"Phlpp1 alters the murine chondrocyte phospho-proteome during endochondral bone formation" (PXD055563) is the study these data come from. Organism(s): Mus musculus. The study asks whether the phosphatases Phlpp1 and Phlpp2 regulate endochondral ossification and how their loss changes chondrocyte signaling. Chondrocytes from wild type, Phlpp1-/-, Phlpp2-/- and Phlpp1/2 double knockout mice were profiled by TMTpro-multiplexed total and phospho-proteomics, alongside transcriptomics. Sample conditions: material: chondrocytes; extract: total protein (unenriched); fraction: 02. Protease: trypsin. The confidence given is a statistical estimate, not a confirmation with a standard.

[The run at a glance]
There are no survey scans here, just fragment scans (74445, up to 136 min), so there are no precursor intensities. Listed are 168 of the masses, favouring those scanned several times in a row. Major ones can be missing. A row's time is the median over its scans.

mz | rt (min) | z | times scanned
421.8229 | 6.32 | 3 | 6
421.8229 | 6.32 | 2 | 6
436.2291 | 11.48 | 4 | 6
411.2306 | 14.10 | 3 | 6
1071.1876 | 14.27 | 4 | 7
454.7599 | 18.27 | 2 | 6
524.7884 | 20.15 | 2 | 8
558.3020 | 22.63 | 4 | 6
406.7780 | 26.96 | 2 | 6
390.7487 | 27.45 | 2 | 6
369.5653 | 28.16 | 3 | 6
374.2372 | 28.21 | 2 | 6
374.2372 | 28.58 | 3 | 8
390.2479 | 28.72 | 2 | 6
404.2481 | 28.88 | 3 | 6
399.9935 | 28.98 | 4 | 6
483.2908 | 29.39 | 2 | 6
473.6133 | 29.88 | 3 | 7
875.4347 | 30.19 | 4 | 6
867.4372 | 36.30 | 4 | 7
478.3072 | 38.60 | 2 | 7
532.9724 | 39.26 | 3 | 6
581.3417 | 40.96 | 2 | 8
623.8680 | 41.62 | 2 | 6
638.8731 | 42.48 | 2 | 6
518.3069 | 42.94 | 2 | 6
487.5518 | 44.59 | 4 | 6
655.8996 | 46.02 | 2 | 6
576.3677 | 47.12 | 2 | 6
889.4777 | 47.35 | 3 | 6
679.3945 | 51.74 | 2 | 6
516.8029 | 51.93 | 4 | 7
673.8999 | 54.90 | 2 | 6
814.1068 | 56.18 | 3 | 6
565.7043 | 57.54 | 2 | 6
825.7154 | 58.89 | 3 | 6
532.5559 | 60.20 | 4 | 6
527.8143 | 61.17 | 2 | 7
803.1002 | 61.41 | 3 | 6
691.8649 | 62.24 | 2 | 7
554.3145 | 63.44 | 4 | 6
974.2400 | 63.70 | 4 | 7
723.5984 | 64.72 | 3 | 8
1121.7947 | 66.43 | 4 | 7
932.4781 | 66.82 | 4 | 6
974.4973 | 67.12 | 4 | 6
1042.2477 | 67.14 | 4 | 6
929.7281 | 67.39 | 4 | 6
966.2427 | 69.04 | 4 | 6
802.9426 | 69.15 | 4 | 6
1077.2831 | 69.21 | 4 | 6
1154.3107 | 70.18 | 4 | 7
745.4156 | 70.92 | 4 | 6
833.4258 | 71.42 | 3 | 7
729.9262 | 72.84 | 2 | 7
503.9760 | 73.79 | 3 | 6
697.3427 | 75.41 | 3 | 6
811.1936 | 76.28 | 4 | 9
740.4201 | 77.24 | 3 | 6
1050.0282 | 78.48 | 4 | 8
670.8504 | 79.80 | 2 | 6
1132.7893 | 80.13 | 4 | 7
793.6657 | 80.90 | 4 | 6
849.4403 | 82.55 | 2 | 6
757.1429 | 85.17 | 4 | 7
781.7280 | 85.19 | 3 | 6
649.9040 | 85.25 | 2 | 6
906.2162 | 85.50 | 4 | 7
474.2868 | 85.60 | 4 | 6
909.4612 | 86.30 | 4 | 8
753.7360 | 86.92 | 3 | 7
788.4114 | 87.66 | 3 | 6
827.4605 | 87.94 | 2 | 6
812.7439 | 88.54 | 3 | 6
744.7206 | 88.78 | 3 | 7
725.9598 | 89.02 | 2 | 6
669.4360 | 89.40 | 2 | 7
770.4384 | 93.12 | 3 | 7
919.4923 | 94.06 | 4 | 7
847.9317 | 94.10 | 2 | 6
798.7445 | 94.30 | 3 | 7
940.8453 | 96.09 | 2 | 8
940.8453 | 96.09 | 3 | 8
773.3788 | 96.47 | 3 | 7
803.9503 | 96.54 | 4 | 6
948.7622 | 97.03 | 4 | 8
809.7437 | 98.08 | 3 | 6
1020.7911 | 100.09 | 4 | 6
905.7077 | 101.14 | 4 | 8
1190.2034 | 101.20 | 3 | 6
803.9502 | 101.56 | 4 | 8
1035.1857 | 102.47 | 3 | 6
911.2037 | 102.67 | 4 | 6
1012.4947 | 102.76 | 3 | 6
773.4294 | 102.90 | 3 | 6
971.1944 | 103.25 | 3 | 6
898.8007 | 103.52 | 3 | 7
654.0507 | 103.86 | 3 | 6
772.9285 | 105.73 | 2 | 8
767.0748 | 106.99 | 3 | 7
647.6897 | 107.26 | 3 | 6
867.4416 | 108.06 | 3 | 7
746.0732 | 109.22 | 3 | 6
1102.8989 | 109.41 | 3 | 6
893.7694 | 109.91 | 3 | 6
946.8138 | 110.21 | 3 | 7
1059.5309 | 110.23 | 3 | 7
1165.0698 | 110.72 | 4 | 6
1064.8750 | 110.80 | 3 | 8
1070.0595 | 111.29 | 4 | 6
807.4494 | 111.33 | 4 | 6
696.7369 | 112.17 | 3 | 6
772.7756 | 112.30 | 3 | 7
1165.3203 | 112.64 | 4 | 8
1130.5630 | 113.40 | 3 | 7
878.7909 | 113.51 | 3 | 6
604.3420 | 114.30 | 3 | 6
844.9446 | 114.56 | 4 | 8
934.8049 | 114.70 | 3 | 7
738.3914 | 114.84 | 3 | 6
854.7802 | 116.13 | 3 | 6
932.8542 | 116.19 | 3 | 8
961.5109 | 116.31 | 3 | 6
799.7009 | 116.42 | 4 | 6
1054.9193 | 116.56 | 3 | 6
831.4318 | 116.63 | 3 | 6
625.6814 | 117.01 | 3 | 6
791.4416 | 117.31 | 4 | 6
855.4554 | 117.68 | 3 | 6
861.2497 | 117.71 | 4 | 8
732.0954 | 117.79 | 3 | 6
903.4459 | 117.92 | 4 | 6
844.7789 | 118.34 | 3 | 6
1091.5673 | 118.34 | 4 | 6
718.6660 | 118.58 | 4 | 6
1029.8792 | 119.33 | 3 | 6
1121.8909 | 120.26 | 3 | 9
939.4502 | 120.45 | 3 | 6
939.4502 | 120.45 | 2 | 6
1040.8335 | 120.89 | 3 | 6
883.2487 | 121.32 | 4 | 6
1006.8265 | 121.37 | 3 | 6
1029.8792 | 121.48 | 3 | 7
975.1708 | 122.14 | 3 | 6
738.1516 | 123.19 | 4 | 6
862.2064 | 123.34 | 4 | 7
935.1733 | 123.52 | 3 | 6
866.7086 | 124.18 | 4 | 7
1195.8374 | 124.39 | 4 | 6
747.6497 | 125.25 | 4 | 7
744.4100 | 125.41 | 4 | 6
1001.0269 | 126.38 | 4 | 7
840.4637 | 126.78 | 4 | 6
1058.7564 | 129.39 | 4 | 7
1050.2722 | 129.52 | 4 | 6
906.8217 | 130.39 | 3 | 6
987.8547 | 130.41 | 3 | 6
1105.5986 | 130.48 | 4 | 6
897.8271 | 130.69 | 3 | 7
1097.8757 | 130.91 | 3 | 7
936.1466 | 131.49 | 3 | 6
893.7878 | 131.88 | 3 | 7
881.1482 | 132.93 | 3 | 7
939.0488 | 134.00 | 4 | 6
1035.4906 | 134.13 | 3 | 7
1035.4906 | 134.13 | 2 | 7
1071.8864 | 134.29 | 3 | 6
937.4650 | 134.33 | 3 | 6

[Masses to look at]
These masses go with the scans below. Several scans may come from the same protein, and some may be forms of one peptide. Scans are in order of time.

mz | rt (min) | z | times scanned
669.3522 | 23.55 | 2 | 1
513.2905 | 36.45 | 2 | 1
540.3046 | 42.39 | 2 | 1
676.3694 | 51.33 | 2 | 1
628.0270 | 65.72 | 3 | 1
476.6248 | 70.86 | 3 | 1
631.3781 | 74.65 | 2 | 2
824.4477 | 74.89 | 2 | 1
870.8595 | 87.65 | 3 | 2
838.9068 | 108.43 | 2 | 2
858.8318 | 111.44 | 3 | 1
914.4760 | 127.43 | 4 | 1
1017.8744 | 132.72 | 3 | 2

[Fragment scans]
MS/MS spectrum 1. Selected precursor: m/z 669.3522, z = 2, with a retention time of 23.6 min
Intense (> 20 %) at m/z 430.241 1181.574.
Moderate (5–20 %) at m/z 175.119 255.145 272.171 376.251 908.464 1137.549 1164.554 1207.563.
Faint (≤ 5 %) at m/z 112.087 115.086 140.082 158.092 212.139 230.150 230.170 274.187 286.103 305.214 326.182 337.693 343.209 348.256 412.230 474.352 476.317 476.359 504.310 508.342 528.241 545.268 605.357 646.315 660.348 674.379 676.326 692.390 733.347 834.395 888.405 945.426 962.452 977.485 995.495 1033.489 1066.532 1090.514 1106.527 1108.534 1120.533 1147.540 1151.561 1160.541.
Likeliest peptide: [TMTpro]-AQTSTDSAPR
ID confidence: high
From: SURP and G-patch domain-containing protein 1 (Sugp1, Q8CH02)
Assignments: 112.087 -> imm(R-NH3), 158.092 -> y1-NH3, 175.119 -> y1, 255.145 -> y2-NH3, 272.171 -> y2, 305.214 -> cleaved tag, 326.182 -> y3-NH3, 343.209 -> y3, 348.256 -> a1, 376.251 -> b1, 412.230 -> y4-H2O, 430.241 -> y4, 476.317 -> a2, 504.310 -> b2, 528.241 -> y5-NH3, 545.268 -> y5, 605.357 -> b3, 646.315 -> y6, 660.348 -> precursor-H2O^2+, 674.379 -> b4-H2O, 692.390 -> b4, 733.347 -> y7, 834.395 -> y8, 908.464 -> b6, 945.426 -> y9-NH3, 962.452 -> y9, 977.485 -> b7-H2O, 995.495 -> b7, 1066.532 -> b8

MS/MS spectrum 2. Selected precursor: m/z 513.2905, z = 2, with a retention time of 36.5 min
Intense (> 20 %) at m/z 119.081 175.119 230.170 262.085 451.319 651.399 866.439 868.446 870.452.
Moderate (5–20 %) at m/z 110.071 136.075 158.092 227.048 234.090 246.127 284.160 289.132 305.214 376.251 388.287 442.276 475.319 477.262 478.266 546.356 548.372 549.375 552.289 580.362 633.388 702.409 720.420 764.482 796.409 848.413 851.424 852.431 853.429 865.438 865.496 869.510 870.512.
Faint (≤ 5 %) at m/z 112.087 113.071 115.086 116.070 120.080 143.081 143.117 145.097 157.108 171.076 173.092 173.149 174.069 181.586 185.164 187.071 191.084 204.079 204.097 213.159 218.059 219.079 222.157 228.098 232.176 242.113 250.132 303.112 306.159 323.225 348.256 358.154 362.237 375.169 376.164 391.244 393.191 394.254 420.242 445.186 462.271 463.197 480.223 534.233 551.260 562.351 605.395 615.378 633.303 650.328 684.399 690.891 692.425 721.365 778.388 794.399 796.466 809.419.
Likeliest peptide: [TMTpro]-AVASSMR
ID confidence: high
From: Sorting nexin-7 (Snx7, Q9CY18)
Assignments: 112.087 -> imm(R-NH3), 157.108 -> y1-H2O, 158.092 -> y1-NH3, 175.119 -> y1, 289.132 -> y2-NH3, 305.214 -> cleaved tag, 306.159 -> y2, 348.256 -> a1, 376.164 -> y3-NH3, 376.251 -> b1, 393.191 -> y3, 463.197 -> y4-NH3, 475.319 -> b2, 480.223 -> y4, 534.233 -> y5-NH3, 546.356 -> b3, 551.260 -> y5, 605.395 -> a4, 615.378 -> b4-H2O, 633.303 -> y6-NH3, 633.388 -> b4, 650.328 -> y6, 692.425 -> a5, 702.409 -> b5-H2O, 720.420 -> b5

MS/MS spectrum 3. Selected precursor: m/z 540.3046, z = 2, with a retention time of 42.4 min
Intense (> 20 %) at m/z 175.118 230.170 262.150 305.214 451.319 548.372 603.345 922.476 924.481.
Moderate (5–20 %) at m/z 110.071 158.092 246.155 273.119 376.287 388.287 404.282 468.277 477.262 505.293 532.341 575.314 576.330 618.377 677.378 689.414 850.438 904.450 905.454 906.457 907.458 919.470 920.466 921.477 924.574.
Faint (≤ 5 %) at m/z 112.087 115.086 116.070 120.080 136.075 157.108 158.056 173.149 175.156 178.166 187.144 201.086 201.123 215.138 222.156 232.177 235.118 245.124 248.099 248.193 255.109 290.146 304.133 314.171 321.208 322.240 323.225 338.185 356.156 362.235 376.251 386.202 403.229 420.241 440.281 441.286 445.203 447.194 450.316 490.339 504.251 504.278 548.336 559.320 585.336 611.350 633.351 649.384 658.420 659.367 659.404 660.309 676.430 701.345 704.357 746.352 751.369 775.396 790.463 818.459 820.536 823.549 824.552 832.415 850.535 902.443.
Likeliest peptide: [TMTpro]-GDVTIDR
ID confidence: low
Also possible: [TMTpro]-GDVTLDR - low
I/L variants: identical fragment masses.
From: Sec1 family domain-containing protein 2 (Scfd2, Q8BTY8)
Assignments for the first candidate: 112.087 -> imm(R-NH3), 157.108 -> y1-H2O, 158.092 -> y1-NH3, 175.118 -> y1, 273.119 -> y2-NH3, 290.146 -> y2, 305.214 -> cleaved tag, 362.235 -> b1, 386.202 -> y3-NH3, 403.229 -> y3, 477.262 -> b2, 504.278 -> y4, 548.336 -> a3, 576.330 -> b3, 585.336 -> y5-H2O, 603.345 -> y5, 649.384 -> a4, 659.367 -> b4-H2O, 677.378 -> b4, 701.345 -> y6-NH3, 790.463 -> b5

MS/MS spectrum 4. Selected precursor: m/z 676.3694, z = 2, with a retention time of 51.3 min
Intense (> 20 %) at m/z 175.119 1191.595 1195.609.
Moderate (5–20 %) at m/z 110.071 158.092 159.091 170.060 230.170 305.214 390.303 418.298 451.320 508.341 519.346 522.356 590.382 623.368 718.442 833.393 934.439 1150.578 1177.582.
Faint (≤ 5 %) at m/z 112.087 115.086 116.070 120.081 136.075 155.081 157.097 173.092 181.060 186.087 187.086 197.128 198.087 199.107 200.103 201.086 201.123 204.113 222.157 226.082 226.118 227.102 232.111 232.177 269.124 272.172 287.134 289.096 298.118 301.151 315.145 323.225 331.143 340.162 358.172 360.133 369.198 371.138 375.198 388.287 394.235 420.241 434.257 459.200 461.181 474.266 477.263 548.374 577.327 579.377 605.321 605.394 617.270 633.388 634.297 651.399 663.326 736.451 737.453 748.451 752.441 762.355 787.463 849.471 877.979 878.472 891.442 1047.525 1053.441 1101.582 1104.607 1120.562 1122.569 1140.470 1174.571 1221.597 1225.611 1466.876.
Likeliest peptide: [TMTpro]-LTAQC[Carbamidomethyl]VAER
ID confidence: high
From: TGF-beta receptor type-2 (Tgfbr2, Q62312)
Assignments: 112.087 -> imm(R-NH3), 158.092 -> y1-NH3, 175.119 -> y1, 287.134 -> y2-NH3, 301.151 -> TAQ internal, 305.214 -> cleaved tag, 331.143 -> C[Carbamidomethyl]VA internal, 358.172 -> y3-NH3, 360.133 -> AQC[Carbamidomethyl] internal, 375.198 -> y3, 390.303 -> a1, 418.298 -> b1, 459.200 -> AQC[Carbamidomethyl]V internal, 461.181 -> TAQC[Carbamidomethyl] internal, 474.266 -> y4, 519.346 -> b2, 590.382 -> b3, 617.270 -> y5-NH3, 634.297 -> y5, 718.442 -> b4, 762.355 -> y6, 833.393 -> y7, 878.472 -> b5, 934.439 -> y8

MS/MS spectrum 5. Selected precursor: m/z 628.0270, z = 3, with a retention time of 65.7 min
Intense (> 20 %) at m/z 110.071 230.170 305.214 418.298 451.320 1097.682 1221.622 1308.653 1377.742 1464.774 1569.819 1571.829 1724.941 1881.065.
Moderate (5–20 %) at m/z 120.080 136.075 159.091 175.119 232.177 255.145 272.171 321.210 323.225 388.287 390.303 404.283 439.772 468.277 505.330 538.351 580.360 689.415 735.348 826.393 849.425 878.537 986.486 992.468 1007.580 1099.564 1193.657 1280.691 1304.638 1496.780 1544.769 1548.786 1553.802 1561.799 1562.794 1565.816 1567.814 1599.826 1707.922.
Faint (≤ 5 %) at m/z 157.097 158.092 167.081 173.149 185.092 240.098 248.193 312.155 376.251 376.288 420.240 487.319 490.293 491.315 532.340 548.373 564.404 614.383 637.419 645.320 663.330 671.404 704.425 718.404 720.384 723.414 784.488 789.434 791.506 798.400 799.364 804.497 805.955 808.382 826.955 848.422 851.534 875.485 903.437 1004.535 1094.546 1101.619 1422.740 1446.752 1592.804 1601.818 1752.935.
Likeliest peptide: [TMTpro]-LSPSWESSK[TMTpro]PR
ID confidence: high
From: TGF-beta receptor type-2 (Tgfbr2, Q62312)
Assignments: 158.092 -> y1-NH3, 159.091 -> imm(W), 175.119 -> y1, 255.145 -> y2-NH3, 272.171 -> y2, 305.214 -> cleaved tag, 390.303 -> a1, 418.298 -> b1, 439.772 -> y5^2+, 487.319 -> b2-H2O, 505.330 -> b2, 671.404 -> b4-H2O, 689.415 -> b4, 704.425 -> SSK[TMTpro]P internal, 791.506 -> y4, 805.955 -> b9^2+, 878.537 -> y5, 1004.535 -> b6, 1007.580 -> y6, 1193.657 -> y7, 1280.691 -> y8, 1377.742 -> y9, 1446.752 -> y10-H2O, 1464.774 -> y10

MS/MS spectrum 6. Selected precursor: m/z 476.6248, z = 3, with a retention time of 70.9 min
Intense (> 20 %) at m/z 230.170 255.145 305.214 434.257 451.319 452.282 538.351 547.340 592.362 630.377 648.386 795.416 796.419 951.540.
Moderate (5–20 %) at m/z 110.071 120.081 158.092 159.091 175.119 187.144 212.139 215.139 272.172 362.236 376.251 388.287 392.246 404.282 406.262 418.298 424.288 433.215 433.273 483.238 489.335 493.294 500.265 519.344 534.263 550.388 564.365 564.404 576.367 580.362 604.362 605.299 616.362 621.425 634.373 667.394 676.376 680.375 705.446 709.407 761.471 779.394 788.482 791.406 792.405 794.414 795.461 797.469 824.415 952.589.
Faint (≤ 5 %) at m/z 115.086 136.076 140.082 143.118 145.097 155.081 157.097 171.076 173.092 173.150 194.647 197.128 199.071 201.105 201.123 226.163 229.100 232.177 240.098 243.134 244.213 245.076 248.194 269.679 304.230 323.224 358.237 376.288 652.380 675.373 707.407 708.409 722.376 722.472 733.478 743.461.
Likeliest peptide: [TMTpro]-EITLESK[TMTpro]
ID confidence: fairly high
From: Ubiquitin-like-conjugating enzyme ATG3 (Atg3, Q9CPX6)
Assignments: 226.163 -> y1^2+, 269.679 -> y2^2+, 305.214 -> cleaved tag, 406.262 -> a1, 434.257 -> b1, 451.319 -> y1, 519.344 -> a2, 538.351 -> y2, 547.340 -> b2, 630.377 -> b3-H2O, 648.386 -> b3, 667.394 -> y3, 733.478 -> a4, 743.461 -> b4-H2O, 761.471 -> b4

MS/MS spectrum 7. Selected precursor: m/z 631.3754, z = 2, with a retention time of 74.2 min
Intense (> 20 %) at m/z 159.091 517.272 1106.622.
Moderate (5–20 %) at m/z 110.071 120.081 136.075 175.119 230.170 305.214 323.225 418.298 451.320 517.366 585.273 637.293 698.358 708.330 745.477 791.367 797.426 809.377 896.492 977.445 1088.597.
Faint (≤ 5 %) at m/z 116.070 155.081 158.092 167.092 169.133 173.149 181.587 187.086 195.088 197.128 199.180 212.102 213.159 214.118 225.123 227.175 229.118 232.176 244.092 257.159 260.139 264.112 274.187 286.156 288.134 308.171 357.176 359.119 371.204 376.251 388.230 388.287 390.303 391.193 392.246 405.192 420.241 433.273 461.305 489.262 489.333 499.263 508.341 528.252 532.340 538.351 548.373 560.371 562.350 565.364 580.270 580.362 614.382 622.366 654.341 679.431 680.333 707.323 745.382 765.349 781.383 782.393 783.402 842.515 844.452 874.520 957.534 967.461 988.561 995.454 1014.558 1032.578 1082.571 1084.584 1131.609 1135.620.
Likeliest peptide: [TMTpro]-LVLDENVR
ID confidence: high
From: Phosphatidylglycerophosphatase and protein-tyrosine phosphatase 1 (Ptpmt1, Q66GT5)
Assignments: 158.092 -> y1-NH3, 175.119 -> y1, 257.159 -> y2-NH3, 274.187 -> y2, 305.214 -> cleaved tag, 371.204 -> y3-NH3, 388.230 -> y3, 390.303 -> a1, 418.298 -> b1, 499.263 -> y4-H2O, 517.272 -> y4, 517.366 -> b2, 622.366 -> precursor-H2O^2+, 745.382 -> y6, 745.477 -> b4, 844.452 -> y7, 874.520 -> b5, 988.561 -> b6

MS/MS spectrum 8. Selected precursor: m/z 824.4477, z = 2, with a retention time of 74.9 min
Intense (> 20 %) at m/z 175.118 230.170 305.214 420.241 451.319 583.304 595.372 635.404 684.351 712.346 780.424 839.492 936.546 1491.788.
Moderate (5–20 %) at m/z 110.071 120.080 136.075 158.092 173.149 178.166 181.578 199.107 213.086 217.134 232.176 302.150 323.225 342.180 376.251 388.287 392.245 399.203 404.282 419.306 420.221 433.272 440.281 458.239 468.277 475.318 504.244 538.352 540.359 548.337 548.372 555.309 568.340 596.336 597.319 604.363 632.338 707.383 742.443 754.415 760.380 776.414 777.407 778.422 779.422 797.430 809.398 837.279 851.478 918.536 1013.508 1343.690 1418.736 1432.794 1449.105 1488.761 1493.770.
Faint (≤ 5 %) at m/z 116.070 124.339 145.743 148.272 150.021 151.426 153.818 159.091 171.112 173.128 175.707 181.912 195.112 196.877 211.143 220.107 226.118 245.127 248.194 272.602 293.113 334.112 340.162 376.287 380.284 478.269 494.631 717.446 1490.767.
Likeliest peptide: [TMTpro]-DYEPPFGSK[TMTpro]
ID confidence: high
From: TGF-beta receptor type-2 (Tgfbr2, Q62312)
Assignments: 120.080 -> imm(F), 136.075 -> imm(Y), 302.150 -> PFG internal, 305.214 -> cleaved tag, 342.180 -> PPF internal, 392.245 -> a1, 399.203 -> PPFG internal, 420.241 -> b1, 451.319 -> y1, 538.352 -> y2, 555.309 -> a2, 583.304 -> b2, 595.372 -> y3, 684.351 -> a3, 712.346 -> b3, 742.443 -> y4, 809.398 -> b4, 839.492 -> y5, 918.536 -> y6-H2O, 936.546 -> y6

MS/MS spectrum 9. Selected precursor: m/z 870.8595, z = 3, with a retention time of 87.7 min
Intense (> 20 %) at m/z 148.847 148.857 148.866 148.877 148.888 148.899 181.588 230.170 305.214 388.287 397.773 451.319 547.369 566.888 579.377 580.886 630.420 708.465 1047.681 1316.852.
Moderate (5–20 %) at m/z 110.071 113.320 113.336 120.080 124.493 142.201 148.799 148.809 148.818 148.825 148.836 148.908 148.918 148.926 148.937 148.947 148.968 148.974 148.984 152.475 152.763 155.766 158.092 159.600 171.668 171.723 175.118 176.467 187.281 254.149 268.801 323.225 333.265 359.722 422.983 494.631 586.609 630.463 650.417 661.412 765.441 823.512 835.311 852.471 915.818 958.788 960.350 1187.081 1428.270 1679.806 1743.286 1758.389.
Likeliest peptide: [TMTpro]-GK[TMTpro]PVGLVGVTELSDAQK[TMTpro]
ID confidence: high
From: SURP and G-patch domain-containing protein 1 (Sugp1, Q8CH02)
Assignments: 254.149 -> PVG internal, 305.214 -> cleaved tag, 397.773 -> b2^2+, 451.319 -> y1, 579.377 -> y2, 580.886 -> b6^2+, 630.420 -> b7^2+, 650.417 -> y3, 708.465 -> b9^2+, 765.441 -> y4, 823.512 -> b11^2+, 852.471 -> y5, 1047.681 -> b5, 1316.852 -> b8

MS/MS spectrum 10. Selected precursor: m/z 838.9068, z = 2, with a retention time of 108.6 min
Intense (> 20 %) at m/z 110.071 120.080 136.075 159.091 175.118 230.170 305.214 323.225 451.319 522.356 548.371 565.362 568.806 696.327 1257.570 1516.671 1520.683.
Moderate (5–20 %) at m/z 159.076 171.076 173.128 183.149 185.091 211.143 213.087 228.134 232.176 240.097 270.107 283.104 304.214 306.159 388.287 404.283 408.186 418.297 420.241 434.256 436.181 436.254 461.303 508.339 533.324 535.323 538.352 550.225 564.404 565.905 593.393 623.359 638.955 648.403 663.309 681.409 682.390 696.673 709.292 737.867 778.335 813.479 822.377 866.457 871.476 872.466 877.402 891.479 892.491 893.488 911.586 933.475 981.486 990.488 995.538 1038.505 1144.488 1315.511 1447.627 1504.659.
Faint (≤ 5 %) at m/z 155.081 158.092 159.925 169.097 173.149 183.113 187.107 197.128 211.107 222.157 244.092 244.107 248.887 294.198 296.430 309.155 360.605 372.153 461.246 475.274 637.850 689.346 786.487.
Likeliest peptide: [TMTpro]-DIGFEDGWFMR
ID confidence: high
From: Lysosomal phospholipase A and acyltransferase (Pla2g15, Q8VEB4)
Assignments: 120.080 -> imm(F), 158.092 -> y1-NH3, 159.091 -> imm(W), 175.118 -> y1, 305.214 -> cleaved tag, 306.159 -> y2, 420.241 -> b1, 533.324 -> b2, 696.327 -> y5, 866.457 -> b5, 981.486 -> b6, 1038.505 -> b7, 1144.488 -> y9, 1257.570 -> y10

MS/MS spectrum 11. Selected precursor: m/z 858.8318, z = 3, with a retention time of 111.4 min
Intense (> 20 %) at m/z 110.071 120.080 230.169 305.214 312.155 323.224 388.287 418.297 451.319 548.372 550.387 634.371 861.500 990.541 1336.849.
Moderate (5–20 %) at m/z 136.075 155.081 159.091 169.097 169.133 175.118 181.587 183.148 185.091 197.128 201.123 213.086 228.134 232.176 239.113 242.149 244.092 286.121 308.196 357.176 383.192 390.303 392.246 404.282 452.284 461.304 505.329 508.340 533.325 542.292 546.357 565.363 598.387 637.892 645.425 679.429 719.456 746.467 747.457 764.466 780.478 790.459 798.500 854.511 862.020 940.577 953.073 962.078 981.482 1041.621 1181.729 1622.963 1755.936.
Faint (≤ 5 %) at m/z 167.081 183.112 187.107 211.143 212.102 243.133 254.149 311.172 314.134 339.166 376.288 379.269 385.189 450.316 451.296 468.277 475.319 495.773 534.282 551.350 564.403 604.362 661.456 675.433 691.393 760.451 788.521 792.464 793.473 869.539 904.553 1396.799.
Likeliest peptide: no confident match

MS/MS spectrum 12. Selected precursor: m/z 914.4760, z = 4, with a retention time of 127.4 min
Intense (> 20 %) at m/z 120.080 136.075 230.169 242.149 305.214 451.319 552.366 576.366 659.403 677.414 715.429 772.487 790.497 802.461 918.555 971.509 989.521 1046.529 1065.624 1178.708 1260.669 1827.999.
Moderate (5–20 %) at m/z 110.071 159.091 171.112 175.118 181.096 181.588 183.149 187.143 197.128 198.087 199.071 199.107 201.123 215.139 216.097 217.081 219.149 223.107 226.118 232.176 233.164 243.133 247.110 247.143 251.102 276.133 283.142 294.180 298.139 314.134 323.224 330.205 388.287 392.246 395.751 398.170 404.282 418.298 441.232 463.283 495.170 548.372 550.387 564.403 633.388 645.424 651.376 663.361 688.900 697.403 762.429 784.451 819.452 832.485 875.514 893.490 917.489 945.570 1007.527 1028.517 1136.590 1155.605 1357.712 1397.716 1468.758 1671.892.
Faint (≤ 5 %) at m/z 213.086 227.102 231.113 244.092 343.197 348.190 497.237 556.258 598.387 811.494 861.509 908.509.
Likeliest peptide: [TMTpro]-SALTIQFIQSYFVTDYDPTIEDSYTK[TMTpro] with an M+1 precursor
ID confidence: high
From: Ras-related protein R-Ras2 (Rras2, P62071)
Assignments: 120.080 -> imm(F), 136.075 -> imm(Y), 171.112 -> PT-CO internal, 181.096 -> PT-H2O internal, 187.143 -> LT-CO internal, 197.128 -> LT-H2O internal, 198.087 -> QS-H2O internal, 199.071 -> TD-H2O internal, 199.107 -> PT internal, 201.123 -> VT internal, 213.086 -> DP internal, 215.139 -> LT internal, 216.097 -> QS internal, 217.081 -> TD internal, 219.149 -> FV-CO internal, 223.107 -> SY-CO internal, 242.149 -> IQ internal, 243.133 -> IE internal, 247.143 -> FV internal, 251.102 -> SY internal, 276.133 -> QF internal, 305.214 -> cleaved tag, 314.134 -> DPT internal, 343.197 -> TIQ internal, 348.190 -> FVT internal, 392.246 -> b1, 398.170 -> SYF internal, 441.232 -> PTIE internal, 451.319 -> y1, 463.283 -> b2, 495.170 -> TDYD internal, 497.237 -> SYFV internal, 548.372 -> a3, 552.366 -> y2, 556.258 -> PTIED internal, 576.366 -> b3, 659.403 -> b4-H2O, 677.414 -> b4, 715.429 -> y3, 772.487 -> b5-H2O, 784.451 -> y4-H2O, 790.497 -> b5, 802.461 -> y4, 917.489 -> y5, 918.555 -> b6, 1028.517 -> y6-H2O, 1046.529 -> y6, 1065.624 -> b7, 1178.708 -> b8, 1260.669 -> y8, 1357.712 -> y9

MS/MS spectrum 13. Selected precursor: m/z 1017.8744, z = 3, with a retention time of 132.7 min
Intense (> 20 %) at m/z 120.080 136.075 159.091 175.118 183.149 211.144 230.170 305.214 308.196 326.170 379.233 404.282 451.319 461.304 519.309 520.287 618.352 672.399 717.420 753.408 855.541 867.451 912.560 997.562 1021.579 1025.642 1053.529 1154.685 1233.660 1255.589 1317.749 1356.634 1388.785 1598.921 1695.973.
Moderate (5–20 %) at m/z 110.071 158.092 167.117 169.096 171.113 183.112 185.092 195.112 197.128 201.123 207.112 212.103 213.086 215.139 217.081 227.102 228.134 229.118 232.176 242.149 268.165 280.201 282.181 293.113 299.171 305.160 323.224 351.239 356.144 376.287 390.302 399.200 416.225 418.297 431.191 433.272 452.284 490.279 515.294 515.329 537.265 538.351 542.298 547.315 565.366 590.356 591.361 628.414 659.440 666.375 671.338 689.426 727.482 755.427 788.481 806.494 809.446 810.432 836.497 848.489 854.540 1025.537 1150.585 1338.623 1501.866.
Likeliest peptide: [TMTpro]-VDFSGGWSDTPPIAYELGGAVLGLAVR
ID confidence: high
From: L-fucose kinase (Fcsk, Q7TMC8)
Assignments: 120.080 -> imm(F), 136.075 -> imm(Y), 158.092 -> y1-NH3, 159.091 -> imm(W), 167.117 -> PP-CO internal, 171.113 -> LG internal, 175.118 -> y1, 183.149 -> PI-CO internal, 195.112 -> PP internal, 211.144 -> PI internal, 217.081 -> DT internal, 228.134 -> LGG internal, 242.149 -> GLA internal, 282.181 -> PIA internal, 293.113 -> YE internal, 299.171 -> LGGA internal, 305.214 -> cleaved tag, 308.196 -> PPI internal, 376.287 -> a1, 379.233 -> PPIA internal, 404.282 -> b1, 515.329 -> y5, 519.309 -> b2, 542.298 -> PPIAY internal, 628.414 -> y6, 666.375 -> b3, 671.338 -> PPIAYE internal, 727.482 -> y7, 753.408 -> b4, 810.432 -> b5, 848.489 -> y17^2+, 855.541 -> y9, 867.451 -> b6, 912.560 -> y10, 1025.537 -> a7, 1025.642 -> y11, 1053.529 -> b7, 1154.685 -> y12, 1255.589 -> b9, 1317.749 -> y13, 1338.623 -> b10-H2O, 1356.634 -> b10, 1388.785 -> y14, 1501.866 -> y15, 1598.921 -> y16, 1695.973 -> y17

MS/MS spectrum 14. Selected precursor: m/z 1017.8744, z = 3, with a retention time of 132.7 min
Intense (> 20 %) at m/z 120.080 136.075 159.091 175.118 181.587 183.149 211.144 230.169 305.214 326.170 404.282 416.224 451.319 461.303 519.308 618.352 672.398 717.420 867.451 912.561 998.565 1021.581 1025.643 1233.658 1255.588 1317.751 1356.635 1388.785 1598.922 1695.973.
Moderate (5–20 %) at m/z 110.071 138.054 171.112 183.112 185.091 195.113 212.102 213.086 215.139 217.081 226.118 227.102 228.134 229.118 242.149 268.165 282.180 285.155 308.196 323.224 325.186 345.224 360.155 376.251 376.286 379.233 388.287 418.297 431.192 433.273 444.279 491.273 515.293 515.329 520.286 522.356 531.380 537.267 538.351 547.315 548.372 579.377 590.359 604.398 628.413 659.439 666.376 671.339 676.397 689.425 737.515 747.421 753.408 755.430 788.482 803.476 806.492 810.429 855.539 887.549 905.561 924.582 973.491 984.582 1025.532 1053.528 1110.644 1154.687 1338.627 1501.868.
Same precursor as scan 13 and at about the same time. The peaks in common include scan 13's y10, y11, y12, y13, y14, y15, y16 and y17.
Likeliest peptide: [TMTpro]-VDFSGGWSDTPPIAYELGGAVLGLAVR
ID confidence: high
From: L-fucose kinase (Fcsk, Q7TMC8)
Assignments: 120.080 -> imm(F), 136.075 -> imm(Y), 159.091 -> imm(W), 175.118 -> y1, 228.134 -> LGG internal, 242.149 -> GLA internal, 282.180 -> PIA internal, 285.155 -> GGAV internal, 305.214 -> cleaved tag, 308.196 -> PPI internal, 345.224 -> y3, 376.286 -> a1, 379.233 -> PPIA internal, 404.282 -> b1, 515.329 -> y5, 519.308 -> b2, 628.413 -> y6, 666.376 -> b3, 671.339 -> PPIAYE internal, 753.408 -> b4, 810.429 -> b5, 855.539 -> y9, 867.451 -> b6, 912.561 -> y10, 1025.532 -> a7, 1025.643 -> y11, 1053.528 -> b7, 1154.687 -> y12, 1255.588 -> b9, 1317.751 -> y13, 1338.627 -> b10-H2O, 1356.635 -> b10, 1388.785 -> y14, 1501.868 -> y15, 1598.922 -> y16, 1695.973 -> y17

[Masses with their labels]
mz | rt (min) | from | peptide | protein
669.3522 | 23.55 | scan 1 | [TMTpro]-AQTSTDSAPR | Sugp1
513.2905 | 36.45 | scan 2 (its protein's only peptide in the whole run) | [TMTpro]-AVASSMR | Snx7 (rests on one peptide)
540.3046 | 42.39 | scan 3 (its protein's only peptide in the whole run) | [TMTpro]-GDVTIDR (I or L uncertain) | Scfd2 (rests on one peptide)
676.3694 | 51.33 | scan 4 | [TMTpro]-LTAQC[Carbamidomethyl]VAER | Tgfbr2
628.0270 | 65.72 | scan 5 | [TMTpro]-LSPSWESSK[TMTpro]PR | Tgfbr2
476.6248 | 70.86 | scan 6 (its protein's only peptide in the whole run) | [TMTpro]-EITLESK[TMTpro] | Atg3 (rests on one peptide)
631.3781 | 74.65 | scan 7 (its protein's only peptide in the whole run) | [TMTpro]-LVLDENVR | Ptpmt1 (rests on one peptide)
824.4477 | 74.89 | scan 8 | [TMTpro]-DYEPPFGSK[TMTpro] | Tgfbr2
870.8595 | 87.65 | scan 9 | [TMTpro]-GK[TMTpro]PVGLVGVTELSDAQK[TMTpro] | Sugp1
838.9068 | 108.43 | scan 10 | [TMTpro]-DIGFEDGWFMR | Pla2g15
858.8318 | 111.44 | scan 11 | no label | -
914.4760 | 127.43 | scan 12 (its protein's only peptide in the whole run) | [TMTpro]-SALTIQFIQSYFVTDYDPTIEDSYTK[TMTpro] with an M+1 precursor | Rras2 (rests on one peptide)
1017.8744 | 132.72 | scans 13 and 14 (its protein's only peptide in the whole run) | [TMTpro]-VDFSGGWSDTPPIAYELGGAVLGLAVR | Fcsk (rests on one peptide)

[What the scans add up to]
- Scans 1 and 9: 2 peptides of SURP and G-patch domain-containing protein 1 (Sugp1, Q8CH02). These scans cover residues 98-107 and 424-440 of its 643 residues.
- Scans 4, 5 and 8: 3 peptides of TGF-beta receptor type-2 (Tgfbr2, Q62312). These scans cover residues 197-207, 469-477 and 529-537 of its 567 residues.